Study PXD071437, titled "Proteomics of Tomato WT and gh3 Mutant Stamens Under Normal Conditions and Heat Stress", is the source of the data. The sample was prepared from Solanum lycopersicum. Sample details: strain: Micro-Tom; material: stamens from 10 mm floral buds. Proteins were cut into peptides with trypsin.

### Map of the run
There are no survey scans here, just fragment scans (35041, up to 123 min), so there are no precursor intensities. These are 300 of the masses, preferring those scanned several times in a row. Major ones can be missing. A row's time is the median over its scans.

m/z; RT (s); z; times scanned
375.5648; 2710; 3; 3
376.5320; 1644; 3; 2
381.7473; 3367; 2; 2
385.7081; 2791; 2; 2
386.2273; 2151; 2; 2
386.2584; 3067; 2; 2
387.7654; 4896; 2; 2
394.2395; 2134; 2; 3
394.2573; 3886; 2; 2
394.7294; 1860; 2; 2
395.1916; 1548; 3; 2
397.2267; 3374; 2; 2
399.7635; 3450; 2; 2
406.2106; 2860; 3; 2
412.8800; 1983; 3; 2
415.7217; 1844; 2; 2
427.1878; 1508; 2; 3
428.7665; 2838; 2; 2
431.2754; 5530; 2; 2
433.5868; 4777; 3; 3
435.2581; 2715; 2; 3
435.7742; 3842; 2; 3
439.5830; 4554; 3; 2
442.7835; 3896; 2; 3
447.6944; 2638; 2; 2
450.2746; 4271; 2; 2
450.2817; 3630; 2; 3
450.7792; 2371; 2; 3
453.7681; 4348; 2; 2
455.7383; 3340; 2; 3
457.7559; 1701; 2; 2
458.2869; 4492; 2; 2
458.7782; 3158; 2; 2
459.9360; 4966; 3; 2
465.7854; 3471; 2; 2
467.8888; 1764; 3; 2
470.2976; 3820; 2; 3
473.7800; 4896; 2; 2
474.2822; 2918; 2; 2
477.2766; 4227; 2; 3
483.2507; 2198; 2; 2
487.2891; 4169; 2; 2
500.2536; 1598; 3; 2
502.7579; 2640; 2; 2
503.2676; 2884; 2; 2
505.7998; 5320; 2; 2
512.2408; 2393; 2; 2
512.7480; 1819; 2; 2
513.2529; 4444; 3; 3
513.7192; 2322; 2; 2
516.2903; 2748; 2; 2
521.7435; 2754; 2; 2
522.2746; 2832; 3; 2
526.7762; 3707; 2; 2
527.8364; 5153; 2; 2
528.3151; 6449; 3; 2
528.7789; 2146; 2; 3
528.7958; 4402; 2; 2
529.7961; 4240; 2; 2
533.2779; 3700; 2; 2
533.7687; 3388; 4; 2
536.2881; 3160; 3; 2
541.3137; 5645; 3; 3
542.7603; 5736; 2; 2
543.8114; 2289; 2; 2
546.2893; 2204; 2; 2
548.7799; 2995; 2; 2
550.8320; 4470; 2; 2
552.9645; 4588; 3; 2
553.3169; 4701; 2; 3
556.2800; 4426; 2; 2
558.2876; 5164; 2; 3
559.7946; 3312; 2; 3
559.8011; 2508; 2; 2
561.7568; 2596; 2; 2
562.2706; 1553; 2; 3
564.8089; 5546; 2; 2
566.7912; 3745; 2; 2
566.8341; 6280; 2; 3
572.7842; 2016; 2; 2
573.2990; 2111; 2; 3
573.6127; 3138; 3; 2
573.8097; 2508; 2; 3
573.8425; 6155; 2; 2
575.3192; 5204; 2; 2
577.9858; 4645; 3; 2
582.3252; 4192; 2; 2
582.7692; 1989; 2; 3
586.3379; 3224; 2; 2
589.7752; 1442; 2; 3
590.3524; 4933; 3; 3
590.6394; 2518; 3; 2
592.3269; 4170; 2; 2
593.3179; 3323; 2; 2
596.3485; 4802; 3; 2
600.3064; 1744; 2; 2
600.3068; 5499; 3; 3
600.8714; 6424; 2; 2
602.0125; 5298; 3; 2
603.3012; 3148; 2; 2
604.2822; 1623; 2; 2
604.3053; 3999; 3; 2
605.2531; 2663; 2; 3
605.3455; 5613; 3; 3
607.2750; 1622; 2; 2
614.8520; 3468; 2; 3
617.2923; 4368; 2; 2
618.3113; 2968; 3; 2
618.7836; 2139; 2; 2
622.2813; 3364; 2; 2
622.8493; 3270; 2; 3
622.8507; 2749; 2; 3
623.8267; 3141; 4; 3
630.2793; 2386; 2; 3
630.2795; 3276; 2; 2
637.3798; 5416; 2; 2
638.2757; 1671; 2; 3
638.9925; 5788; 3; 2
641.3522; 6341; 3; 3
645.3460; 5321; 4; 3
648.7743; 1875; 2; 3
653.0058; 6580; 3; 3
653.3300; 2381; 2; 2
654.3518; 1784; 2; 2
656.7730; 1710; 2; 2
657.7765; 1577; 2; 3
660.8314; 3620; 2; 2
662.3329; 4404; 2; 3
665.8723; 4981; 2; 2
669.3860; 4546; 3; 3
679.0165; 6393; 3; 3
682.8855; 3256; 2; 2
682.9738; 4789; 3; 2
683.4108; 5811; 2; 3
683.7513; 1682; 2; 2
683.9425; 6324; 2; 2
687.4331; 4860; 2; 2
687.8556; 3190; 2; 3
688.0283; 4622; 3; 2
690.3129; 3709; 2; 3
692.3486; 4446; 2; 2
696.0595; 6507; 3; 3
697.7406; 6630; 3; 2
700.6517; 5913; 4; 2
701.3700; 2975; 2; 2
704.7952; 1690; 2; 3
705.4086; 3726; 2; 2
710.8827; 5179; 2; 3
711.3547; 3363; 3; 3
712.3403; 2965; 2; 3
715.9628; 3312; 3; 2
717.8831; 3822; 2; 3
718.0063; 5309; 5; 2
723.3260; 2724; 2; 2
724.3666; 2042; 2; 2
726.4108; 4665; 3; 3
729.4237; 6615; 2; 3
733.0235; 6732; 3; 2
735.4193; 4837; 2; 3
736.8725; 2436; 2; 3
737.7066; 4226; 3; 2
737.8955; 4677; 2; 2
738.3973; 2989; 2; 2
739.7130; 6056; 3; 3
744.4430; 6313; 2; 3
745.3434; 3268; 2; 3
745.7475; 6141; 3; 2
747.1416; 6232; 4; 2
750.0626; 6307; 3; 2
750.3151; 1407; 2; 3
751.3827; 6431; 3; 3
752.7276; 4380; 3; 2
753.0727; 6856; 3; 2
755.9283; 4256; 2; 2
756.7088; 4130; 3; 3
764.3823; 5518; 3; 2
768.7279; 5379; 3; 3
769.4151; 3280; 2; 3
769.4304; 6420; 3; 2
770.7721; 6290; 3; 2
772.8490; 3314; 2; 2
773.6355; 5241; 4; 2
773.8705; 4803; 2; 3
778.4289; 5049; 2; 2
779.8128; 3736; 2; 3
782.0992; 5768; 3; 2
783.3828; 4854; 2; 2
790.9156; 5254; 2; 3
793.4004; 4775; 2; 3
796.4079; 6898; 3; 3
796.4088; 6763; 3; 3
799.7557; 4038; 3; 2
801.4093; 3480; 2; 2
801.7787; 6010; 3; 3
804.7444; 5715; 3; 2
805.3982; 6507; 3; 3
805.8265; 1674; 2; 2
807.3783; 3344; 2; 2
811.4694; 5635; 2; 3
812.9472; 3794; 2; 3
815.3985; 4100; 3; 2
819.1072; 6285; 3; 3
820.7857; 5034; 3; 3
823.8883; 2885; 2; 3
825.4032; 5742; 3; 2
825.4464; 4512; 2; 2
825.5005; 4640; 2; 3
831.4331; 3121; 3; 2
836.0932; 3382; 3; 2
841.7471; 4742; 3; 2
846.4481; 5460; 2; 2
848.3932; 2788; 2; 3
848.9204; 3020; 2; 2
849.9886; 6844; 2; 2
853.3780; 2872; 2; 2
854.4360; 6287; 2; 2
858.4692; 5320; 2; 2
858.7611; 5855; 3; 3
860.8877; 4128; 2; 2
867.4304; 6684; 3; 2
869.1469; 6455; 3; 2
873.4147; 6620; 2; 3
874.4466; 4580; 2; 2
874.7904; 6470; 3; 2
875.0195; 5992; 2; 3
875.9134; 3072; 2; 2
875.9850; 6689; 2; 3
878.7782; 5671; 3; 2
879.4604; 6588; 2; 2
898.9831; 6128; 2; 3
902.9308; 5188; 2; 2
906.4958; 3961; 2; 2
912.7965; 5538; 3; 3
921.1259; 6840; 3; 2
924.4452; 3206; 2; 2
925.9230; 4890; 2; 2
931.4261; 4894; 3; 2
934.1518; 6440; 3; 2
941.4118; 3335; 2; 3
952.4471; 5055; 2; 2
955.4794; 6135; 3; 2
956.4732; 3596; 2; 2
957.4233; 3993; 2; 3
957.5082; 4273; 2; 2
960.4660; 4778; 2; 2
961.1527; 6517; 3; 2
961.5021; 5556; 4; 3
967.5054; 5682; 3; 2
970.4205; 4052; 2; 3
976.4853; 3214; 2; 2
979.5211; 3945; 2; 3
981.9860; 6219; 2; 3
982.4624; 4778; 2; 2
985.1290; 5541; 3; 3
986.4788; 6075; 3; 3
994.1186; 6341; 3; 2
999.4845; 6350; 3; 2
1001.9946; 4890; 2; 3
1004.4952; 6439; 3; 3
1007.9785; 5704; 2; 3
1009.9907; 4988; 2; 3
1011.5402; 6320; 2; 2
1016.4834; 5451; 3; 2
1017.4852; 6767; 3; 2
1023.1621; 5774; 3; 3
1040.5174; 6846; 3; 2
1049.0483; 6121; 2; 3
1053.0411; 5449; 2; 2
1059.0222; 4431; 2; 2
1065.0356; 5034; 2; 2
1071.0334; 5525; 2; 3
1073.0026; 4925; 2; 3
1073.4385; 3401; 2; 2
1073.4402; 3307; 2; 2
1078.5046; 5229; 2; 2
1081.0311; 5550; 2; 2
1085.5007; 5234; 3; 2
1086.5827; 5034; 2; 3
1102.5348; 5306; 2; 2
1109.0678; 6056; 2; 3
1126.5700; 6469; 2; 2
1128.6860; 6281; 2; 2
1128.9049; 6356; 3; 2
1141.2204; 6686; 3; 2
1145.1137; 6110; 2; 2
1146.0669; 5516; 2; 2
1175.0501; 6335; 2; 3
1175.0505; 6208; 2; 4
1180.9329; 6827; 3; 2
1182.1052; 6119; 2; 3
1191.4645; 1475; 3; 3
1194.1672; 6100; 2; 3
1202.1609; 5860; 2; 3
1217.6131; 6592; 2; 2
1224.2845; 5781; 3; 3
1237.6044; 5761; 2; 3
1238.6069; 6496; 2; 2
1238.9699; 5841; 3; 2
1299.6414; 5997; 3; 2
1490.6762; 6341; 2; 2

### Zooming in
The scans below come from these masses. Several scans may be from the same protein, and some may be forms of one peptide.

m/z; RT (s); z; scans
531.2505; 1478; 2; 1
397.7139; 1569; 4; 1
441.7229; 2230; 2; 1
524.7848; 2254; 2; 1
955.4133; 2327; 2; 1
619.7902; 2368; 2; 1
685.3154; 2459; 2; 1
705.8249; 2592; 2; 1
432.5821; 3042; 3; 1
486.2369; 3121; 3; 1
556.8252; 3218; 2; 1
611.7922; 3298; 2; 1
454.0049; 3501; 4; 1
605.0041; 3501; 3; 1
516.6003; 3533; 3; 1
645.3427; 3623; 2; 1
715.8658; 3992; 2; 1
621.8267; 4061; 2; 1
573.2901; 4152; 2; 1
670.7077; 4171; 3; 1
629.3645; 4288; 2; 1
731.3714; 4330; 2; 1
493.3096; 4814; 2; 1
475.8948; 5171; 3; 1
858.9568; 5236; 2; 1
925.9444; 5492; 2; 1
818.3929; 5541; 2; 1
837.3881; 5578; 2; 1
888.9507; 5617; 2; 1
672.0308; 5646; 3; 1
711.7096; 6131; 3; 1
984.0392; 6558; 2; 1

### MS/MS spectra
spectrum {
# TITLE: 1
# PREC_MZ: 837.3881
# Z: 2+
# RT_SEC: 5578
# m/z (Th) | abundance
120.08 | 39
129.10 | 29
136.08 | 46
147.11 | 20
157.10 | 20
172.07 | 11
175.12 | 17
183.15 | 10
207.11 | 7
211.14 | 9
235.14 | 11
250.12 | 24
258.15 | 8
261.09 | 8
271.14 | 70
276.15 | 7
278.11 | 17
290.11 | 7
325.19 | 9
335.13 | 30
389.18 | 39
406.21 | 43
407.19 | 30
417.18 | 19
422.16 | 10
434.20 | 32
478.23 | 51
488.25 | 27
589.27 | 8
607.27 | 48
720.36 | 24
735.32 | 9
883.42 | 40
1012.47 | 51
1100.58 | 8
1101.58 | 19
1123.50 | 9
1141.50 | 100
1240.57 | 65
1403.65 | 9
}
Peptide: VGNYVEEYIEAMEK (prob. 0.99)
From: methionine--tRNA ligase (A0A3Q7I1F3)
Peak annotations: a2+ = 129.10 | Y immonium = 136.08 | y1+ = 147.11 | b2+ = 157.10 | internal GN = 172.07 | internal NY-CO = 250.12 | y2-H2O+ = 258.15 | internal ME = 261.09 | b3+ = 271.14 | y2+ = 276.15 | internal NY = 278.11 | internal GNY = 335.13 | y3-H2O+ = 389.18 | a4+ = 406.21 | y3+ = 407.19 | b4-NH3+ = 417.18 | internal EEY = 422.16 | b4+ = 434.20 | y4+ = 478.23 | y5-H2O+ = 589.27 | y5+ = 607.27 | y6+ = 720.36 | y7+ = 883.42 | y8+ = 1012.47 | y9-H2O+ = 1123.50 | y9+ = 1141.50 | y10+ = 1240.57

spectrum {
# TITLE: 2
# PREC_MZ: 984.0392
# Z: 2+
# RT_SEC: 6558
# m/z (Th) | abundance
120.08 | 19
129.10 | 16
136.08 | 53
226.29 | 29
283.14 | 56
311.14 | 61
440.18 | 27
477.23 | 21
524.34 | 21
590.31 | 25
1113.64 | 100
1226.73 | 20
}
Peptide: YFELSTLPTLVIIGTDGK (prob. 0.90)
From: protein-disulfide reductase (A0A3Q7H4P9)
Peak annotations: F immonium = 120.08 | y1-H2O+ = 129.10 | Y immonium = 136.08 | a2+ = 283.14 | b2+ = 311.14 | b3+ = 440.18 | y5+ = 477.23 | internal PTLVI = 524.34 | y6+ = 590.31 | y11+ = 1113.64 | y12+ = 1226.73

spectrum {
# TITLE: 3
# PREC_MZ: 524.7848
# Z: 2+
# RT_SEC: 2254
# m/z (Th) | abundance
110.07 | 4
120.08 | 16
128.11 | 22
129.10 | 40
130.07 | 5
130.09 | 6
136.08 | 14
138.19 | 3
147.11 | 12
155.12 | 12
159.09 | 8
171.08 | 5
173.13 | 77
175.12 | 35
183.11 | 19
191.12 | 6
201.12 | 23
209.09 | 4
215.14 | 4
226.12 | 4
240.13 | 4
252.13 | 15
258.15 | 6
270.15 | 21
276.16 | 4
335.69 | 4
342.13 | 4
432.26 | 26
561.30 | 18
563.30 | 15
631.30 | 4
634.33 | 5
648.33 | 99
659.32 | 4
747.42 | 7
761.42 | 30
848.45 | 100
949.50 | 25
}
Peptide: VTSISEGSIR (prob. 0.99)
From: methionine--tRNA ligase (A0A3Q7I1F3)
Peak annotations: a2+ = 173.13 | y1+ = 175.12 | b2-H2O+ = 183.11 | b2+ = 201.12 | internal GSI-H2O = 240.13 | internal GSI = 258.15 | b3-H2O+ = 270.15 | y4+ = 432.26 | y5+ = 561.30 | y6-NH3+ = 631.30 | y6+ = 648.33 | y7+ = 761.42 | y8+ = 848.45 | y9+ = 949.50

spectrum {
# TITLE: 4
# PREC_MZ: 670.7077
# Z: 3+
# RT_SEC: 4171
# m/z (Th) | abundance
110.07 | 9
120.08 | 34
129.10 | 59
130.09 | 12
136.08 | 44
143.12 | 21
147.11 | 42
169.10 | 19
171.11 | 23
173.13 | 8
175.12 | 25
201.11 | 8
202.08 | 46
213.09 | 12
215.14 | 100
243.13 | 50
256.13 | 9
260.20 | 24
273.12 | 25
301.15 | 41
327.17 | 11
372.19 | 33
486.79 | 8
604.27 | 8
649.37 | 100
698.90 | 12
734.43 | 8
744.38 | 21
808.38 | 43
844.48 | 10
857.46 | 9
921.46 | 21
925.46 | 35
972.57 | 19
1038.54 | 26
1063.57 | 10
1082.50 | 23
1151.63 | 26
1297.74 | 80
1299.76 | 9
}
Peptide: LESNVAVPDIKEDQVLIK (prob. 0.99)
From: protein-disulfide reductase (A0A3Q7H4P9)
Peak annotations: y1-H2O+ = 129.10 | y1-NH3+ = 130.09 | internal VA-CO = 143.12 | y1+ = 147.11 | internal VA = 171.11 | internal SN = 202.08 | internal PD = 213.09 | a2+ = 215.14 | b2+ = 243.13 | y2+ = 260.20 | internal SNV = 301.15 | internal SNVA = 372.19 | y8++ = 486.79 | y11++ = 649.37 | y12++ = 698.90 | y13++ = 734.43 | y7+ = 844.48 | b9+ = 925.46 | y8+ = 972.57 | b10+ = 1038.54 | y11+ = 1297.74

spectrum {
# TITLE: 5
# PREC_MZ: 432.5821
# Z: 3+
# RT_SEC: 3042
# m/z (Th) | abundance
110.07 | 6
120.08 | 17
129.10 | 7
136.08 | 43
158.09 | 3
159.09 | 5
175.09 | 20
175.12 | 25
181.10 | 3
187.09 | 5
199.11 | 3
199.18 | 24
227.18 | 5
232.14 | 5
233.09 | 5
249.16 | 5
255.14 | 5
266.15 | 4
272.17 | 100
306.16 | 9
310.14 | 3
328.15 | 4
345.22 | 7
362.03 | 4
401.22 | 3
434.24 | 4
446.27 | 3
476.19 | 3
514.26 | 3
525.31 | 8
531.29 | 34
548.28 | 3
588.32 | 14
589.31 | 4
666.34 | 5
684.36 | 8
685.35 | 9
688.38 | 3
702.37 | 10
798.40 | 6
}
Peptide: LLNPTELKDPR (prob. 0.90)
From: methionine--tRNA ligase (A0A3Q7I1F3)
Peak annotations: y1-NH3+ = 158.09 | y1+ = 175.12 | a2+ = 199.18 | b2+ = 227.18 | y2-NH3+ = 255.14 | y2+ = 272.17 | internal PTE-H2O = 310.14 | internal PTE = 328.15 | b8-H2O++ = 446.27 | internal PTELKD = 684.36

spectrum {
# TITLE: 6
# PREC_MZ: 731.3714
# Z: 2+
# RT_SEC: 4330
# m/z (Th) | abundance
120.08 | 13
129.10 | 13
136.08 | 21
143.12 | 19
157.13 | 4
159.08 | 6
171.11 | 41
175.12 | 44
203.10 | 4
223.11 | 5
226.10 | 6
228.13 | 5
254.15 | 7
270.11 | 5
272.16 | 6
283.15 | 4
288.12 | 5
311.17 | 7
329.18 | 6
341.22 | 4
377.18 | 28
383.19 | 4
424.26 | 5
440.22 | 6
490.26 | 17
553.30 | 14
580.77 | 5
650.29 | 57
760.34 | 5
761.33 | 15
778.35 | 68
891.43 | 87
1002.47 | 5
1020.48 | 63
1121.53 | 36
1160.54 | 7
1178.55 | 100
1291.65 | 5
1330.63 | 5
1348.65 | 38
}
Peptide: IGLGTELQC[+57.0215]LSDR (prob. 0.99)
From: BAG domain-containing protein (A0A3Q7FL82)
Peak annotations: a2+ = 143.12 | internal GT = 159.08 | b2+ = 171.11 | y1+ = 175.12 | internal GLG = 228.13 | internal LGT-H2O = 254.15 | internal GTE-H2O = 270.11 | internal LGT = 272.16 | internal GTE = 288.12 | internal GLGT = 329.18 | b4+ = 341.22 | y3+ = 377.18 | b5-H2O+ = 424.26 | y4+ = 490.26 | b6-H2O+ = 553.30 | y10-H2O++ = 580.77 | y5+ = 650.29 | y6-H2O+ = 760.34 | y6-NH3+ = 761.33 | y6+ = 778.35 | y7+ = 891.43 | y8-H2O+ = 1002.47 | y8+ = 1020.48 | y9+ = 1121.53 | y10-H2O+ = 1160.54 | y10+ = 1178.55 | y12-H2O+ = 1330.63 | y12+ = 1348.65

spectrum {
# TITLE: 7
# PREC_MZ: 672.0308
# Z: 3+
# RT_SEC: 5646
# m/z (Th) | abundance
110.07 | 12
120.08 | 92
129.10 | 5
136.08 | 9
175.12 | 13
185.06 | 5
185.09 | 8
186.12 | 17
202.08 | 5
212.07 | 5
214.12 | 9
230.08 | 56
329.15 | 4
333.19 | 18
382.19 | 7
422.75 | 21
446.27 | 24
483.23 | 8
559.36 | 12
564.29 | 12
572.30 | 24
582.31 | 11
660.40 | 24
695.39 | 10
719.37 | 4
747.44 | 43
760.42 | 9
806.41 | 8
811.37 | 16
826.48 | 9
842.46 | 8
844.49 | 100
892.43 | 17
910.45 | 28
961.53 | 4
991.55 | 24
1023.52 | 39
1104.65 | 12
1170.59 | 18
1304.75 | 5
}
Peptide: DNVPFHTVIFPSTLLGTR (prob. 0.99)
From: methionine--tRNA ligase (A0A3Q7I1F3)
Peak annotations: H immonium = 110.07 | F immonium = 120.08 | y1+ = 175.12 | internal PS = 185.09 | internal NV-CO = 186.12 | a2+ = 202.08 | b2-H2O+ = 212.07 | internal NV = 214.12 | b2+ = 230.08 | b3+ = 329.15 | y3+ = 333.19 | internal PFH = 382.19 | y8++ = 422.75 | y4+ = 446.27 | internal PFHT = 483.23 | y5+ = 559.36 | internal PFHTV = 582.31 | y6+ = 660.40 | internal PFHTVI = 695.39 | b13-H2O++ = 719.37 | y7+ = 747.44 | b7+ = 811.37 | y8-H2O+ = 826.48 | y8+ = 844.49 | b8-H2O+ = 892.43 | b8+ = 910.45 | y9+ = 991.55 | b9+ = 1023.52 | y10+ = 1104.65 | b10+ = 1170.59 | y12+ = 1304.75

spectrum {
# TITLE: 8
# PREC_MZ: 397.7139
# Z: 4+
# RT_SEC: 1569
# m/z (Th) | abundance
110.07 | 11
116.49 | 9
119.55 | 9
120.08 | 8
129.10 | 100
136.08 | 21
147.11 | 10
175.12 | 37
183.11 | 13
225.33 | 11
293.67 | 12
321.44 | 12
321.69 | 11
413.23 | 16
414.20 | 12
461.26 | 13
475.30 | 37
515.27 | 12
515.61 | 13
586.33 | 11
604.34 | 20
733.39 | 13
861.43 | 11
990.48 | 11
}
Peptide: LNELKEQEETAKR (prob. 0.99)
From: protein-disulfide reductase (A0A3Q7H4P9)
Peak annotations: y1+ = 175.12 | y5-H2O++ = 293.67 | y4+ = 475.30 | y5-H2O+ = 586.33 | y5+ = 604.34 | y6+ = 733.39 | y7+ = 861.43 | y8+ = 990.48

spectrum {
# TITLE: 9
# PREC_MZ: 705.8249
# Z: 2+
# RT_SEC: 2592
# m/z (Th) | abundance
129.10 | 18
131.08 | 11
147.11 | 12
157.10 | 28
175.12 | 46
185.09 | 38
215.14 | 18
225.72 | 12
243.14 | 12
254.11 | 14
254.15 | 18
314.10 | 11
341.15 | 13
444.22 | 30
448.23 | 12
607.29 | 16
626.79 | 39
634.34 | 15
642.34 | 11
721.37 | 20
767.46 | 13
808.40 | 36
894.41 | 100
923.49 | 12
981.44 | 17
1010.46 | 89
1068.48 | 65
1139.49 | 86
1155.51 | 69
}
Peptide: ASIEDSSSSVIC[+57.0215]R (prob. 0.90)
From: YTH domain-containing family protein (LOC101248578, A0A3Q7GIW3)
Peak annotations: a2+ = 131.08 | y1+ = 175.12 | internal IE-CO = 215.14 | internal IE = 243.14 | b3-H2O+ = 254.15 | y3+ = 448.23 | y5+ = 634.34 | y6+ = 721.37 | y7+ = 808.40 | y9+ = 1010.46 | y10+ = 1139.49

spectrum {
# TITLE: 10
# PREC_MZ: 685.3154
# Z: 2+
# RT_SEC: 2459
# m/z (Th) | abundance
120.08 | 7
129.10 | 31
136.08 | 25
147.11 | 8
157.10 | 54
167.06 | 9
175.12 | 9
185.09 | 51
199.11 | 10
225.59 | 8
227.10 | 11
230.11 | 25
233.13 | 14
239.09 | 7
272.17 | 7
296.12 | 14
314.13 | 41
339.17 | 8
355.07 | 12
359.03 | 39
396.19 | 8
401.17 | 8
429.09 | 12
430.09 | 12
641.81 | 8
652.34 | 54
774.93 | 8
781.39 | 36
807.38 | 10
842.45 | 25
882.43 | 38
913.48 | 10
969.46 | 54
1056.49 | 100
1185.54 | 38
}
Peptide: SPESSTEGFSVSR (prob. 0.99)
From: SAC domain-containing protein (A0A3Q7IJM3)
Peak annotations: F immonium = 120.08 | a2+ = 157.10 | y1+ = 175.12 | b2+ = 185.09 | internal PE-CO = 199.11 | internal PE = 227.10 | b3-H2O+ = 296.12 | b3+ = 314.13 | b4+ = 401.17 | y6+ = 652.34 | y7+ = 781.39 | y8+ = 882.43 | y9+ = 969.46 | y10+ = 1056.49 | y11+ = 1185.54

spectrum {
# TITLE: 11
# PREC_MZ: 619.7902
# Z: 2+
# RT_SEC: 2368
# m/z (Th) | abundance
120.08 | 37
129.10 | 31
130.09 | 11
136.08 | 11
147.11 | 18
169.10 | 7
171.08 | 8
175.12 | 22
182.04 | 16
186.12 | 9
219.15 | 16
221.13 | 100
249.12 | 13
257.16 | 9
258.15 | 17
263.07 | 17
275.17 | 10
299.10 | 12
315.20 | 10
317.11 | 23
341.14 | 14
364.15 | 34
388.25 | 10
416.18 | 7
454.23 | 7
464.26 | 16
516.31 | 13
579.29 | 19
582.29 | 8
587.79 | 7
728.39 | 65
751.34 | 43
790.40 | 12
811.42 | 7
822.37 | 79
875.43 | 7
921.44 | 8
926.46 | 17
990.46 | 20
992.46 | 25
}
Peptide: TFDM[+15.9949]PDGAIQK (prob. 0.99)
From: BAG domain-containing protein (A0A3Q7FL82)
Peak annotations: F immonium = 120.08 | y1-H2O+ = 129.10 | y1-NH3+ = 130.09 | y1+ = 147.11 | a2+ = 221.13 | b2+ = 249.12 | y2-H2O+ = 257.16 | y2-NH3+ = 258.15 | internal DM[+15.9949] = 263.07 | y2+ = 275.17 | internal PDGA = 341.14 | b3+ = 364.15 | y3+ = 388.25 | internal PDGAI = 454.23 | y5+ = 516.31 | internal PDGAIQ = 582.29 | p-CH4SO++ = 587.79 | y7+ = 728.39 | y8+ = 875.43 | y9-CH4SO+ = 926.46 | y9+ = 990.46

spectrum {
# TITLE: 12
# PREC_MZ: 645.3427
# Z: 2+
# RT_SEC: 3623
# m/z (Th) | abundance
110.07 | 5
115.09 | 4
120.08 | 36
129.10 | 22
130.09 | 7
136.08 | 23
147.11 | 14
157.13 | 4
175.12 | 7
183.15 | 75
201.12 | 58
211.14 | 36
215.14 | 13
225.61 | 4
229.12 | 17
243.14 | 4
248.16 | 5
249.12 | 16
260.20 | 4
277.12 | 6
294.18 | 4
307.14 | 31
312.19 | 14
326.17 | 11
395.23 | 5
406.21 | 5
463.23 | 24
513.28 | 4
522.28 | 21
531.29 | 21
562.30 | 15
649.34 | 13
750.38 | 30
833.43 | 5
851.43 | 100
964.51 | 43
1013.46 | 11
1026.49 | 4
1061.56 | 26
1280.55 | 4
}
Peptide: DLPLTTSVGVC[+57.0215]K (prob. 0.99)
From: methionine--tRNA ligase (A0A3Q7I1F3)
Peak annotations: y1-H2O+ = 129.10 | y1-NH3+ = 130.09 | y1+ = 147.11 | internal LP-CO = 183.15 | a2+ = 201.12 | internal LP = 211.14 | internal LT = 215.14 | b2+ = 229.12 | internal PLT-H2O = 294.18 | y2+ = 307.14 | internal PLT = 312.19 | b3+ = 326.17 | y3+ = 406.21 | y4+ = 463.23 | y10++ = 531.29 | y5+ = 562.30 | y6+ = 649.34 | y7+ = 750.38 | y8+ = 851.43 | y9+ = 964.51 | y10+ = 1061.56

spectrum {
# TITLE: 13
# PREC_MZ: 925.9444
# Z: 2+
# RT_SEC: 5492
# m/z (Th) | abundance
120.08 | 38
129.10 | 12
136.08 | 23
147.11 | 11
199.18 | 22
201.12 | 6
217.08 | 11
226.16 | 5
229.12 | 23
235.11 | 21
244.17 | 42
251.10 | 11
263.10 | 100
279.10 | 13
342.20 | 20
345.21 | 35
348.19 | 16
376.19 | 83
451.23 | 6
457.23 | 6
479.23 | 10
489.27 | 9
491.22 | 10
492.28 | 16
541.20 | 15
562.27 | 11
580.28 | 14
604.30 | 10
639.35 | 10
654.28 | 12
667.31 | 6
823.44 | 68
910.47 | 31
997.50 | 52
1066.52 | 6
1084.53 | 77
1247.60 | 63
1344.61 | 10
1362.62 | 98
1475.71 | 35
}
Peptide: FDIIDYSSSPSFFTPK (prob. 0.99)
From: BAG domain-containing protein (A0A3Q7FL82)
Peak annotations: F immonium = 120.08 | y1-H2O+ = 129.10 | Y immonium = 136.08 | y1+ = 147.11 | internal DI-CO = 201.12 | y2-H2O+ = 226.16 | internal DI = 229.12 | a2+ = 235.11 | y2+ = 244.17 | internal YS = 251.10 | b2+ = 263.10 | internal DY = 279.10 | internal DII = 342.20 | y3+ = 345.21 | a3+ = 348.19 | b3+ = 376.19 | internal DIID = 457.23 | internal PSFF = 479.23 | b4+ = 489.27 | y4+ = 492.28 | internal PSFFT = 580.28 | b5+ = 604.30 | y5+ = 639.35 | y7+ = 823.44 | y8+ = 910.47 | y9+ = 997.50 | y10-H2O+ = 1066.52 | y10+ = 1084.53 | y11+ = 1247.60 | y12-H2O+ = 1344.61 | y12+ = 1362.62 | y13+ = 1475.71

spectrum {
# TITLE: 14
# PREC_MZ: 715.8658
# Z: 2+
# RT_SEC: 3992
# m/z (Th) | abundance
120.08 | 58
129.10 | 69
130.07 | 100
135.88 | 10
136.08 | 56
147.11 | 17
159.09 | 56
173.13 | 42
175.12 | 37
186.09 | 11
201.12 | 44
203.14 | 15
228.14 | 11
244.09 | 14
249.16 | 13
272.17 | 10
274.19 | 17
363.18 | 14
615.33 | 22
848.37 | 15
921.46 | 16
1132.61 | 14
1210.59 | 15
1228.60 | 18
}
Peptide: no confident match

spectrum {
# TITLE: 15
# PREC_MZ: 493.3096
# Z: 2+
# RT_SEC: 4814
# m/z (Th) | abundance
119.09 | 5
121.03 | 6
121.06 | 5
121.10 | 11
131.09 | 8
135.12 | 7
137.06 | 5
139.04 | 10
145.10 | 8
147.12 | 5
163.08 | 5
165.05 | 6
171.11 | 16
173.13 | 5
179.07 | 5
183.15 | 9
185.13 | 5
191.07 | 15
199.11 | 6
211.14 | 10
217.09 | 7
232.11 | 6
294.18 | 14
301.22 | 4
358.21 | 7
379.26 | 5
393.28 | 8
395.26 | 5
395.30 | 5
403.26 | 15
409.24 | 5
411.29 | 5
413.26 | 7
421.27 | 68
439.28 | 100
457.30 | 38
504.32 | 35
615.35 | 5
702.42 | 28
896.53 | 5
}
Peptide: IGIPTPLFK (prob. 0.99)
From: methionine--tRNA ligase (A0A3Q7I1F3)
Peak annotations: y1+ = 147.12 | b2+ = 171.11 | y2+ = 294.18 | y4+ = 504.32 | y6+ = 702.42

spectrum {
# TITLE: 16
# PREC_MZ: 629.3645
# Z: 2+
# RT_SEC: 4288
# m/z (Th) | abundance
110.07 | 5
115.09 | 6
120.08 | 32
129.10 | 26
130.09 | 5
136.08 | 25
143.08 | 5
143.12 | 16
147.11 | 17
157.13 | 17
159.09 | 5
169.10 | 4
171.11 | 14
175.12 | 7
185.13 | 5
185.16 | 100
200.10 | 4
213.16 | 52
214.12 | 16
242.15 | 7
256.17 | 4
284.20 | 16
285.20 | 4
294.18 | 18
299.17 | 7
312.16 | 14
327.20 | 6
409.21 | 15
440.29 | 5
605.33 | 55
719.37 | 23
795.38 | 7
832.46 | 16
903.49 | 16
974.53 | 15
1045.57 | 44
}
Peptide: IVAAALNPVDFK (prob. 0.99)
From: protein-disulfide reductase (A0A3Q7H4P9)
Peak annotations: internal AA-CO = 115.09 | F immonium = 120.08 | y1-H2O+ = 129.10 | y1-NH3+ = 130.09 | internal AA = 143.08 | internal VA-CO = 143.12 | y1+ = 147.11 | internal AL-CO = 157.13 | internal VA = 171.11 | internal AL = 185.13 | a2+ = 185.16 | b2+ = 213.16 | internal AAA = 214.12 | internal VAA = 242.15 | internal AAL = 256.17 | b3+ = 284.20 | y2+ = 294.18 | internal ALN = 299.17 | internal PVD = 312.16 | internal AAAL = 327.20 | y3+ = 409.21 | y5+ = 605.33 | y6+ = 719.37 | y7+ = 832.46 | y8+ = 903.49 | y9+ = 974.53 | y10+ = 1045.57

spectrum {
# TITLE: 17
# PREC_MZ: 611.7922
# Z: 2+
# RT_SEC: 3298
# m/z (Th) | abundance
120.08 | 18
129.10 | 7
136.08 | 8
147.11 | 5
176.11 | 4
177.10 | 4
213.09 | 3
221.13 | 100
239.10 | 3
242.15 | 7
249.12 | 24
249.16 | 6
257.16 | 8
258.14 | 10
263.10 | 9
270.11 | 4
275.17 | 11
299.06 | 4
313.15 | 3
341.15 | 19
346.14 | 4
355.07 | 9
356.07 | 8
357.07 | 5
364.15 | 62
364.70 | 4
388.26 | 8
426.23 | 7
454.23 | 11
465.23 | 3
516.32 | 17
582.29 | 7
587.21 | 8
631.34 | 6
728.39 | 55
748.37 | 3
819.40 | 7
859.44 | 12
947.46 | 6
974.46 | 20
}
Against scan 11, this peptide measures about 16.00 Da lighter. Shared peaks include scan 11's b2+, b3+, y1+, y2+, y3+, y5+ and y7+. Shifted by that mass: that scan's y8+ to 859.44, y9+ to 974.46.
Peptide: TFDMPDGAIQK (prob. 0.99)
From: BAG domain-containing protein (A0A3Q7FL82)
Peak annotations: F immonium = 120.08 | y1-H2O+ = 129.10 | y1+ = 147.11 | internal PD = 213.09 | a2+ = 221.13 | internal IQ = 242.15 | b2+ = 249.12 | y2-H2O+ = 257.16 | y2-NH3+ = 258.14 | internal FD = 263.10 | internal PDG = 270.11 | y2+ = 275.17 | internal PDGA = 341.15 | b3-H2O+ = 346.14 | b3+ = 364.15 | y7++ = 364.70 | y3+ = 388.26 | internal PDGAI = 454.23 | y5+ = 516.32 | internal PDGAIQ = 582.29 | y6+ = 631.34 | y7+ = 728.39 | y8+ = 859.44 | y9+ = 974.46

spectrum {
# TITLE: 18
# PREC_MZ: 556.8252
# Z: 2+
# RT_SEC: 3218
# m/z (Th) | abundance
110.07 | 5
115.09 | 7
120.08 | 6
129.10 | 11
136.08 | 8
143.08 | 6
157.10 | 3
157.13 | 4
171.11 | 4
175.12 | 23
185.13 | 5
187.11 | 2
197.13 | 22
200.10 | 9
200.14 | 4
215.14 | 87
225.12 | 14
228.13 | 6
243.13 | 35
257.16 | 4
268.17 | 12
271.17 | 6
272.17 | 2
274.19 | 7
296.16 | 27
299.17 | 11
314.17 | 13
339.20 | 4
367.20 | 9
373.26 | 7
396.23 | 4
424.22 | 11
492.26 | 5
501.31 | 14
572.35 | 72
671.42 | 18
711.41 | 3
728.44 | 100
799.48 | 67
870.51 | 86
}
Peptide: ELAAGVAQVVR (prob. 0.99)
From: BAG domain-containing protein (A0A3Q7FL82)
Peak annotations: internal AA-CO = 115.09 | internal GV-CO = 129.10 | internal AA = 143.08 | internal GV = 157.10 | internal LA-CO = 157.13 | internal VA = 171.11 | y1+ = 175.12 | internal LA = 185.13 | internal AQ = 200.10 | internal QV-CO = 200.14 | a2+ = 215.14 | b2-H2O+ = 225.12 | internal QV = 228.13 | b2+ = 243.13 | y2-NH3+ = 257.16 | y2+ = 274.19 | b3-H2O+ = 296.16 | internal VAQ = 299.17 | b3+ = 314.17 | b4-H2O+ = 367.20 | y3+ = 373.26 | b5-H2O+ = 424.22 | y4+ = 501.31 | y5+ = 572.35 | y6+ = 671.42 | y7-NH3+ = 711.41 | y7+ = 728.44 | y8+ = 799.48 | y9+ = 870.51

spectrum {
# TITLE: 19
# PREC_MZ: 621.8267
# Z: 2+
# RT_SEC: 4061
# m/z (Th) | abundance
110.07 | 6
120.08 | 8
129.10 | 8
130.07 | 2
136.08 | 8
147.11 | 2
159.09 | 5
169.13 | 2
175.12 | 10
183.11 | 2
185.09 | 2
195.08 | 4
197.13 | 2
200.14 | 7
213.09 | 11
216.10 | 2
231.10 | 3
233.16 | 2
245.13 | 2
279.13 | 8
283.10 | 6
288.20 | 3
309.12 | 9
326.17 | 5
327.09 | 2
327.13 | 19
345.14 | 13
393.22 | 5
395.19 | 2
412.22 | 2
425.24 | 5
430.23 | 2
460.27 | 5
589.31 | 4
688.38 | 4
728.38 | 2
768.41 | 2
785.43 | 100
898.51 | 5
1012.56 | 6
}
Peptide: ETNIPVEVWR (prob. 0.99)
From: methionine--tRNA ligase (A0A3Q7I1F3)
Peak annotations: W immonium = 159.09 | internal PV-CO = 169.13 | y1+ = 175.12 | internal PV = 197.13 | b2-H2O+ = 213.09 | internal TN = 216.10 | b2+ = 231.10 | internal PVE = 326.17 | b3-H2O+ = 327.13 | b3+ = 345.14 | y6++ = 393.22 | internal PVEV = 425.24 | y3+ = 460.27 | y4+ = 589.31 | y5+ = 688.38 | y6-NH3+ = 768.41 | y6+ = 785.43 | y7+ = 898.51 | y8+ = 1012.56

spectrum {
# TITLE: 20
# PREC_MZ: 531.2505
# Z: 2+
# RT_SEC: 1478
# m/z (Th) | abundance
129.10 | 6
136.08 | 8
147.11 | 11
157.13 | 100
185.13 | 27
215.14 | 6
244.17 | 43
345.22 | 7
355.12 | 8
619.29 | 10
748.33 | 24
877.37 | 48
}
Peptide: ALEENC[+57.0215]TPK (prob. 0.99)
From: methionine--tRNA ligase (A0A3Q7I1F3)
Peak annotations: y1-H2O+ = 129.10 | y1+ = 147.11 | a2+ = 157.13 | b2+ = 185.13 | y2+ = 244.17 | y3+ = 345.22 | y5+ = 619.29 | y6+ = 748.33 | y7+ = 877.37

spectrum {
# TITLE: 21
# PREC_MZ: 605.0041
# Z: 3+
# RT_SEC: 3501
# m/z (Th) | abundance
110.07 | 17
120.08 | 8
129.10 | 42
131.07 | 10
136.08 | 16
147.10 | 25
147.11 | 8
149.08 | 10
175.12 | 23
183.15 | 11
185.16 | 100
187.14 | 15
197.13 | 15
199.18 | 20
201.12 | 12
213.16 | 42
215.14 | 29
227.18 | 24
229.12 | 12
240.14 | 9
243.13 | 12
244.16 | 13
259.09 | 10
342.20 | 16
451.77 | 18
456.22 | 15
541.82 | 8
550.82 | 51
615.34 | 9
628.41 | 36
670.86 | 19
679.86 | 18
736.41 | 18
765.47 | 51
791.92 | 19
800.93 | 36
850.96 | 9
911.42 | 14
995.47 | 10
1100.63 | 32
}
Peptide: LVEIEEPTHHGALVLR (prob. 0.99)
From: BAG domain-containing protein (A0A3Q7FL82)
Peak annotations: H immonium = 110.07 | y1+ = 175.12 | a2+ = 185.16 | internal VE-CO = 201.12 | b2+ = 213.16 | internal EI-CO = 215.14 | internal VE = 229.12 | internal EI = 243.13 | internal EE = 259.09 | b3+ = 342.20 | y8++ = 451.77 | y10-H2O++ = 541.82 | y10++ = 550.82 | y11++ = 615.34 | y6+ = 628.41 | y12-H2O++ = 670.86 | y12++ = 679.86 | y13++ = 736.41 | y7+ = 765.47 | y14-H2O++ = 791.92 | y14++ = 800.93 | y10+ = 1100.63

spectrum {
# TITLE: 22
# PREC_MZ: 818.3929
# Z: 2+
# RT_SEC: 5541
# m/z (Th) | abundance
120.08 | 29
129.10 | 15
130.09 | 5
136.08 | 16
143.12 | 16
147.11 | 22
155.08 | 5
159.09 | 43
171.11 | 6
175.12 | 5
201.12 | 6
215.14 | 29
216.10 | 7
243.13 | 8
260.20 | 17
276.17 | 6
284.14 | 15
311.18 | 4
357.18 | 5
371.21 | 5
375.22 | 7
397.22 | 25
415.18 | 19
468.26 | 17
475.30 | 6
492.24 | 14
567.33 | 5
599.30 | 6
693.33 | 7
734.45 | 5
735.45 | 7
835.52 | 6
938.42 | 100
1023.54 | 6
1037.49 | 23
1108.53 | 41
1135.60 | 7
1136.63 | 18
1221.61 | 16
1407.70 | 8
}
Peptide: MPWLAVPFSDSETR (prob. 0.99)
From: protein-disulfide reductase (A0A3Q7H4P9)
Peak annotations: F immonium = 120.08 | internal AV-CO = 143.12 | W immonium = 159.09 | internal AV = 171.11 | y1+ = 175.12 | y2+ = 276.17 | internal PW = 284.14 | internal WLA = 371.21 | internal PWL = 397.22 | b3+ = 415.18 | internal PWLA = 468.26 | y4+ = 492.24 | b5+ = 599.30 | y8+ = 938.42 | y9+ = 1037.49 | y10+ = 1108.53 | y11+ = 1221.61 | y12+ = 1407.70

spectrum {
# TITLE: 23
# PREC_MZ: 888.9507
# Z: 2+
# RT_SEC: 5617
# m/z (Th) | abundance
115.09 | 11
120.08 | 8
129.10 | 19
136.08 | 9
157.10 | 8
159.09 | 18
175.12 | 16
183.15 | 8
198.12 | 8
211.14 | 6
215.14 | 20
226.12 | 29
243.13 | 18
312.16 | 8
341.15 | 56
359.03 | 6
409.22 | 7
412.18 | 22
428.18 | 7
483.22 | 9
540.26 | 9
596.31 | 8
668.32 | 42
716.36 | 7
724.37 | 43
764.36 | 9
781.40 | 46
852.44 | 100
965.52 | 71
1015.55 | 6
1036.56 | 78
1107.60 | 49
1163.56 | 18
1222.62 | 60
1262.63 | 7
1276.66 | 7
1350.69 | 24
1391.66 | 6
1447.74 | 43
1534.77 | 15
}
Peptide: ELSPQDAALAIQMSFR (prob. 0.99)
From: BAG domain-containing protein (A0A3Q7FL82)
Peak annotations: F immonium = 120.08 | y1+ = 175.12 | internal PQ-CO = 198.12 | a2+ = 215.14 | internal PQ = 226.12 | b2+ = 243.13 | b3-H2O+ = 312.16 | internal PQD = 341.15 | y3+ = 409.22 | internal PQDA = 412.18 | internal SPQD = 428.18 | internal PQDAA = 483.22 | y4+ = 540.26 | y5+ = 668.32 | y13++ = 724.37 | y6+ = 781.40 | y7+ = 852.44 | y8+ = 965.52 | y9+ = 1036.56 | y10+ = 1107.60 | y11+ = 1222.62 | y12+ = 1350.69 | y13+ = 1447.74 | y14+ = 1534.77

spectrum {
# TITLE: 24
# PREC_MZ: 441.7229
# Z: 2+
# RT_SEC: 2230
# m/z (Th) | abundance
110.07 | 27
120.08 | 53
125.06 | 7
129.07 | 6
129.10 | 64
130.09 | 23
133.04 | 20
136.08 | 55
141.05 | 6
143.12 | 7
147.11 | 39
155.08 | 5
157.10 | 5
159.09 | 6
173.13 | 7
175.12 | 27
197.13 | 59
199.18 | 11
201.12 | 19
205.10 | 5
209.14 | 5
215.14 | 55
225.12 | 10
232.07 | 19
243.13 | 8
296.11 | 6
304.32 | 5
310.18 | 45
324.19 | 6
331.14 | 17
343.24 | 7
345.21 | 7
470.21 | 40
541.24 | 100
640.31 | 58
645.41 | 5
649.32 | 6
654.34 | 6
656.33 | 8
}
Peptide: ELVAC[+57.0215]YK (prob. 0.99)
From: methionine--tRNA ligase (A0A3Q7I1F3)
Peak annotations: y1-H2O+ = 129.10 | y1-NH3+ = 130.09 | C(cam) immonium = 133.04 | Y immonium = 136.08 | y1+ = 147.11 | a2+ = 215.14 | b2-H2O+ = 225.12 | internal AC[+57.0215] = 232.07 | b2+ = 243.13 | y2+ = 310.18 | b3-H2O+ = 324.19 | internal VAC[+57.0215] = 331.14 | y3+ = 470.21 | y4+ = 541.24 | y5+ = 640.31

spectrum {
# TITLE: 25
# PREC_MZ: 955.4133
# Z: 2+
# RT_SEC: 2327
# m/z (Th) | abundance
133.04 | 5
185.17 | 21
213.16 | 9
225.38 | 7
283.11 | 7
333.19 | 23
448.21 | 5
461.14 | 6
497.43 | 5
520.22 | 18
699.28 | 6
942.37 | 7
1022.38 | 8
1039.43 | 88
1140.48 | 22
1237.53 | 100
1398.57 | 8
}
Peptide: LVEGNC[+57.0215]PTPGC[+57.0215]NYDSAR (prob. 0.99)
From: methionine--tRNA ligase (A0A3Q7I1F3)
Peak annotations: C(cam) immonium = 133.04 | a2+ = 185.17 | b2+ = 213.16 | y3+ = 333.19 | y4+ = 448.21 | internal EGNC[+57.0215] = 461.14 | y9++ = 520.22 | y12++ = 699.28 | y8+ = 942.37 | y9-NH3+ = 1022.38 | y9+ = 1039.43 | y10+ = 1140.48 | y11+ = 1237.53

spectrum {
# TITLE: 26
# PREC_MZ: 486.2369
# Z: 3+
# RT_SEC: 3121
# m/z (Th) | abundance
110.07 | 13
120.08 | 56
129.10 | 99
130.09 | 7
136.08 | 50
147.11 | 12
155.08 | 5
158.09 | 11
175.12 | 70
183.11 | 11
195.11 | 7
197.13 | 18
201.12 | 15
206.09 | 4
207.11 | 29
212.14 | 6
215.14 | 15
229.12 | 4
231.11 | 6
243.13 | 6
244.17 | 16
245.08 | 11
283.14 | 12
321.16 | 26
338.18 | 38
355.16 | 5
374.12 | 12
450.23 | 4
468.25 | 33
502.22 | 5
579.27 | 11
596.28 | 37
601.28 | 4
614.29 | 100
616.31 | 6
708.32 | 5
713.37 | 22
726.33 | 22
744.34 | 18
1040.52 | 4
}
Peptide: ELKDEEVEFYR (prob. 0.99)
From: methionine--tRNA ligase (A0A3Q7I1F3)
Peak annotations: F immonium = 120.08 | Y immonium = 136.08 | y1-NH3+ = 158.09 | y1+ = 175.12 | internal EV-CO = 201.12 | a2+ = 215.14 | internal EV = 229.12 | internal DE = 245.08 | y2-NH3+ = 321.16 | y2+ = 338.18 | internal DEE = 374.12 | b4-H2O+ = 468.25 | internal KDEE = 502.22 | y4-H2O+ = 596.28 | y4+ = 614.29 | y5+ = 713.37 | b6-H2O+ = 726.33 | b6+ = 744.34

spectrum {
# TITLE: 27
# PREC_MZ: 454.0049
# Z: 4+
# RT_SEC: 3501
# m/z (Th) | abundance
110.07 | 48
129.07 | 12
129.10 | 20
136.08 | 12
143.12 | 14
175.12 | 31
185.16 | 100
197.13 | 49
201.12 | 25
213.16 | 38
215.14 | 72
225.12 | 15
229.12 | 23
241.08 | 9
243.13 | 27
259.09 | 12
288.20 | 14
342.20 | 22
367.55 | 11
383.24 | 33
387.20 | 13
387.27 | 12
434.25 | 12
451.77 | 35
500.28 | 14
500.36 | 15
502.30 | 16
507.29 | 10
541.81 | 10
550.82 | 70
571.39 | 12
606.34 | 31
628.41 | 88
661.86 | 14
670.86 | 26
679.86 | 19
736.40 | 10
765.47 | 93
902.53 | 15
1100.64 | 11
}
The same neutral mass as scan 21, at another charge and at about the same time. Shared peaks include scan 21's y1+, y6+, y7+, y8++, y10+, y10++, y12++ and y13++.
Peptide: LVEIEEPTHHGALVLR (prob. 0.99)
From: BAG domain-containing protein (A0A3Q7FL82)
Peak annotations: H immonium = 110.07 | internal GA = 129.07 | y1+ = 175.12 | a2+ = 185.16 | internal VE-CO = 201.12 | b2+ = 213.16 | internal EI-CO = 215.14 | internal EI-H2O = 225.12 | internal VE = 229.12 | internal EE-H2O = 241.08 | internal EI = 243.13 | internal EE = 259.09 | y2+ = 288.20 | b3+ = 342.20 | y10+++ = 367.55 | y7++ = 383.24 | y3+ = 387.27 | y8++ = 451.77 | y4+ = 500.36 | y9++ = 502.30 | y10-H2O++ = 541.81 | y10++ = 550.82 | y5+ = 571.39 | y11-H2O++ = 606.34 | y6+ = 628.41 | y12-H2O++ = 670.86 | y12++ = 679.86 | y13++ = 736.40 | y7+ = 765.47 | y8+ = 902.53 | y10+ = 1100.64

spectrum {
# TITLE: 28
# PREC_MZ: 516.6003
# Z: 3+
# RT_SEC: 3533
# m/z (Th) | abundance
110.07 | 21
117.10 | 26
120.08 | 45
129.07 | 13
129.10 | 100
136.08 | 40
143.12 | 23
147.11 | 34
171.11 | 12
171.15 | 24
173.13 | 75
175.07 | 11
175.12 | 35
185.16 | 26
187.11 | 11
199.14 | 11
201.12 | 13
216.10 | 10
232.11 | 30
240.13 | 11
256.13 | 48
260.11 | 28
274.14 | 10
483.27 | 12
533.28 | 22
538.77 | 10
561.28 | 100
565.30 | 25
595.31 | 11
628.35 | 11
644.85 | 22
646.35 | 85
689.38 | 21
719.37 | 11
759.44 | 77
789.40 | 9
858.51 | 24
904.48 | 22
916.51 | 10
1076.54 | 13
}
Peptide: VC[+57.0215]VLC[+57.0215]NLKPASMR (prob. 0.99)
From: methionine--tRNA ligase (A0A3Q7I1F3)
Peak annotations: y1+ = 175.12 | a2+ = 232.11 | internal PAS = 256.13 | b2+ = 260.11 | y9++ = 538.77 | y5+ = 561.28 | y10++ = 595.31 | y11++ = 644.85 | y6+ = 689.38 | y8+ = 916.51 | y9+ = 1076.54
Probable second peptide in the scan: SSVLESVVGR [z=2] - b2+ = 175.07 | b3+ = 274.14 | y6+ = 646.35 | y7+ = 759.44 | y8+ = 858.51

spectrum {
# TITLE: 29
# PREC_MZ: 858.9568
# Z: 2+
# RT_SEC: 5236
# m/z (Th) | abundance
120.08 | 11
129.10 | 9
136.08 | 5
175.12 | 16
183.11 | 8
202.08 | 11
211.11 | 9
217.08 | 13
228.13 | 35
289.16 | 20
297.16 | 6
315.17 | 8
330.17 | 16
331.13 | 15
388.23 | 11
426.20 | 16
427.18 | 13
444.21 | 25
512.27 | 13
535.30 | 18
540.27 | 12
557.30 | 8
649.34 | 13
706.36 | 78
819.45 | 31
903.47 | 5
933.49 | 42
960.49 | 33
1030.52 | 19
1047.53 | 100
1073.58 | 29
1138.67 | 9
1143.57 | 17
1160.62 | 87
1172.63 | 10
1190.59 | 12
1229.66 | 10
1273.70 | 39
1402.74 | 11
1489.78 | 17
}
Peptide: LNSELLNNLGNFVNR (prob. 0.99)
From: methionine--tRNA ligase (A0A3Q7I1F3)
Peak annotations: F immonium = 120.08 | y1+ = 175.12 | internal NS = 202.08 | b2-NH3+ = 211.11 | internal SE = 217.08 | b2+ = 228.13 | y2+ = 289.16 | b3-H2O+ = 297.16 | b3+ = 315.17 | internal SEL = 330.17 | internal NSE = 331.13 | y3+ = 388.23 | b4-H2O+ = 426.20 | b4-NH3+ = 427.18 | b4+ = 444.21 | y4+ = 535.30 | b5+ = 557.30 | y5+ = 649.34 | y6+ = 706.36 | y7+ = 819.45 | y8+ = 933.49 | y9+ = 1047.53 | y10+ = 1160.62 | y11+ = 1273.70 | y12+ = 1402.74 | y13+ = 1489.78

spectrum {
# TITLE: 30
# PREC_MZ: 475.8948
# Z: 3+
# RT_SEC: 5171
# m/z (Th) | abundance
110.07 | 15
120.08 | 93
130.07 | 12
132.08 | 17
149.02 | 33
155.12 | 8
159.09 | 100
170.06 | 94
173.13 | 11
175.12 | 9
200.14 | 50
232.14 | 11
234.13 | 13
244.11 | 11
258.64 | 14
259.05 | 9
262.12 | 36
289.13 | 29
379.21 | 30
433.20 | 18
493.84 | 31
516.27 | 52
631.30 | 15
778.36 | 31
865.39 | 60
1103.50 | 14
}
Peptide: WFNISFDHFGR (prob. 0.99)
From: methionine--tRNA ligase (A0A3Q7I1F3)
Peak annotations: H immonium = 110.07 | F immonium = 120.08 | W immonium = 159.09 | y1+ = 175.12 | y2+ = 232.14 | y4++ = 258.64 | internal FN = 262.12 | y3+ = 379.21 | y7++ = 433.20 | y4+ = 516.27 | y5+ = 631.30 | y6+ = 778.36 | y7+ = 865.39

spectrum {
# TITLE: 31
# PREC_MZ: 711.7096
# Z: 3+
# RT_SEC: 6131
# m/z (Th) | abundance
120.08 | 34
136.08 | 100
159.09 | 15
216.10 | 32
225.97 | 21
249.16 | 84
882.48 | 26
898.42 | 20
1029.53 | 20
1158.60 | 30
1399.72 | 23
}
Peptide: LYSQLELQEFADKFVFR (prob. 0.80)
From: SAC domain-containing protein (A0A3Q7IJM3), if the peptide is right
Peak annotations: F immonium = 120.08 | Y immonium = 136.08 | internal SQ = 216.10 | a2+ = 249.16 | y7+ = 882.48 | y8+ = 1029.53 | y9+ = 1158.60 | y11+ = 1399.72

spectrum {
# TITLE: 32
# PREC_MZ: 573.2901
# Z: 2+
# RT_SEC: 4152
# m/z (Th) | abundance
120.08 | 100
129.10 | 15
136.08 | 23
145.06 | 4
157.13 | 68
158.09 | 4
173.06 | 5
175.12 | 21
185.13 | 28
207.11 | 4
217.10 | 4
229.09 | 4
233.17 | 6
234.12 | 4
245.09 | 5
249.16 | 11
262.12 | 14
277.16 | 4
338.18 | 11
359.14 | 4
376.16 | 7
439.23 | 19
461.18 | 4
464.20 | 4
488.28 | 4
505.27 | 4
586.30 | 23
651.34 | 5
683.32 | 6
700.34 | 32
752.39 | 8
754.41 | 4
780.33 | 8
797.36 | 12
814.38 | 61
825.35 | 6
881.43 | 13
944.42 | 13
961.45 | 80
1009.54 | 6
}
Peptide: ALFNNFTYR (prob. 0.99)
From: BAG domain-containing protein (A0A3Q7FL82)
Peak annotations: F immonium = 120.08 | Y immonium = 136.08 | a2+ = 157.13 | y1-NH3+ = 158.09 | y1+ = 175.12 | b2+ = 185.13 | internal NN = 229.09 | internal FN-CO = 234.12 | internal FN = 262.12 | y2+ = 338.18 | internal FNN = 376.16 | y3+ = 439.23 | y4+ = 586.30 | y5-NH3+ = 683.32 | y5+ = 700.34 | y6-NH3+ = 797.36 | y6+ = 814.38 | y7-NH3+ = 944.42 | y7+ = 961.45

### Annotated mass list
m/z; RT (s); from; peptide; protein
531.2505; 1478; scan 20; ALEENC[+57.0215]TPK; methionine--tRNA ligase (A0A3Q7I1F3)
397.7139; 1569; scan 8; LNELKEQEETAKR; protein-disulfide reductase (A0A3Q7H4P9)
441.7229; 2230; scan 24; ELVAC[+57.0215]YK; methionine--tRNA ligase (A0A3Q7I1F3)
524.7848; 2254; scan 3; VTSISEGSIR; methionine--tRNA ligase (A0A3Q7I1F3)
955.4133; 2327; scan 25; LVEGNC[+57.0215]PTPGC[+57.0215]NYDSAR; methionine--tRNA ligase (A0A3Q7I1F3)
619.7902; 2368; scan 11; TFDM[+15.9949]PDGAIQK; BAG domain-containing protein (A0A3Q7FL82)
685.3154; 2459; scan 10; SPESSTEGFSVSR; SAC domain-containing protein (A0A3Q7IJM3)
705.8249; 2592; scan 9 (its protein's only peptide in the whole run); ASIEDSSSSVIC[+57.0215]R; YTH domain-containing family protein (A0A3Q7GIW3) (rests on one peptide)
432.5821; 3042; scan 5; LLNPTELKDPR; methionine--tRNA ligase (A0A3Q7I1F3)
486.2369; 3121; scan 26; ELKDEEVEFYR; methionine--tRNA ligase (A0A3Q7I1F3)
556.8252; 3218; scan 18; ELAAGVAQVVR; BAG domain-containing protein (A0A3Q7FL82)
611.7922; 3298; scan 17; TFDMPDGAIQK; BAG domain-containing protein (A0A3Q7FL82)
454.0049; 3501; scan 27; LVEIEEPTHHGALVLR; BAG domain-containing protein (A0A3Q7FL82)
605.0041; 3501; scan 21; LVEIEEPTHHGALVLR; BAG domain-containing protein (A0A3Q7FL82)
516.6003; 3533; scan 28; VC[+57.0215]VLC[+57.0215]NLKPASMR; methionine--tRNA ligase (A0A3Q7I1F3)
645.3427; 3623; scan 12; DLPLTTSVGVC[+57.0215]K; methionine--tRNA ligase (A0A3Q7I1F3)
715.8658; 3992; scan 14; unlabelled; -
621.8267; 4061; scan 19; ETNIPVEVWR; methionine--tRNA ligase (A0A3Q7I1F3)
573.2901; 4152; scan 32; ALFNNFTYR; BAG domain-containing protein (A0A3Q7FL82)
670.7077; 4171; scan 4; LESNVAVPDIKEDQVLIK; protein-disulfide reductase (A0A3Q7H4P9)
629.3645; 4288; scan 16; IVAAALNPVDFK; protein-disulfide reductase (A0A3Q7H4P9)
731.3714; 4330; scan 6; IGLGTELQC[+57.0215]LSDR; BAG domain-containing protein (A0A3Q7FL82)
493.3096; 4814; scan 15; IGIPTPLFK; methionine--tRNA ligase (A0A3Q7I1F3)
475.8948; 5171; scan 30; WFNISFDHFGR; methionine--tRNA ligase (A0A3Q7I1F3)
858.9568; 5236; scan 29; LNSELLNNLGNFVNR; methionine--tRNA ligase (A0A3Q7I1F3)
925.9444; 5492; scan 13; FDIIDYSSSPSFFTPK; BAG domain-containing protein (A0A3Q7FL82)
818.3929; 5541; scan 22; MPWLAVPFSDSETR; protein-disulfide reductase (A0A3Q7H4P9)
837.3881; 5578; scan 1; VGNYVEEYIEAMEK; methionine--tRNA ligase (A0A3Q7I1F3)
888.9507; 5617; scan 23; ELSPQDAALAIQMSFR; BAG domain-containing protein (A0A3Q7FL82)
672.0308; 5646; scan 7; DNVPFHTVIFPSTLLGTR; methionine--tRNA ligase (A0A3Q7I1F3)
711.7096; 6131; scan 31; LYSQLELQEFADKFVFR (uncertain); SAC domain-containing protein (A0A3Q7IJM3), if the peptide is right
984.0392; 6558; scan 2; YFELSTLPTLVIIGTDGK; protein-disulfide reductase (A0A3Q7H4P9)

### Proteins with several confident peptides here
- Scans 1, 3, 5, 7, 12, 15, 19, 20, 24, 25, 26, 28, 29 and 30: 14 peptides of methionine--tRNA ligase (A0A3Q7I1F3). These scans cover residues 84-92, 108-118, 162-178, 188-198, 319-336, 373-382, 406-420, 454-467, 565-584, 699-711 and 777-805 of its 805 residues.
- Scans 2, 4, 8, 16 and 22: 5 peptides of protein-disulfide reductase (A0A3Q7H4P9). These scans cover residues 92-105, 153-165, 273-290 and 1096-1125 of its 1388 residues.
- Scans 6, 11, 13, 17, 18, 21, 23, 27 and 32: 7 peptides of BAG domain-containing protein (A0A3Q7FL82). These scans cover residues 7-22, 84-96, 209-224, 240-255, 283-291 and 359-380 of its 395 residues.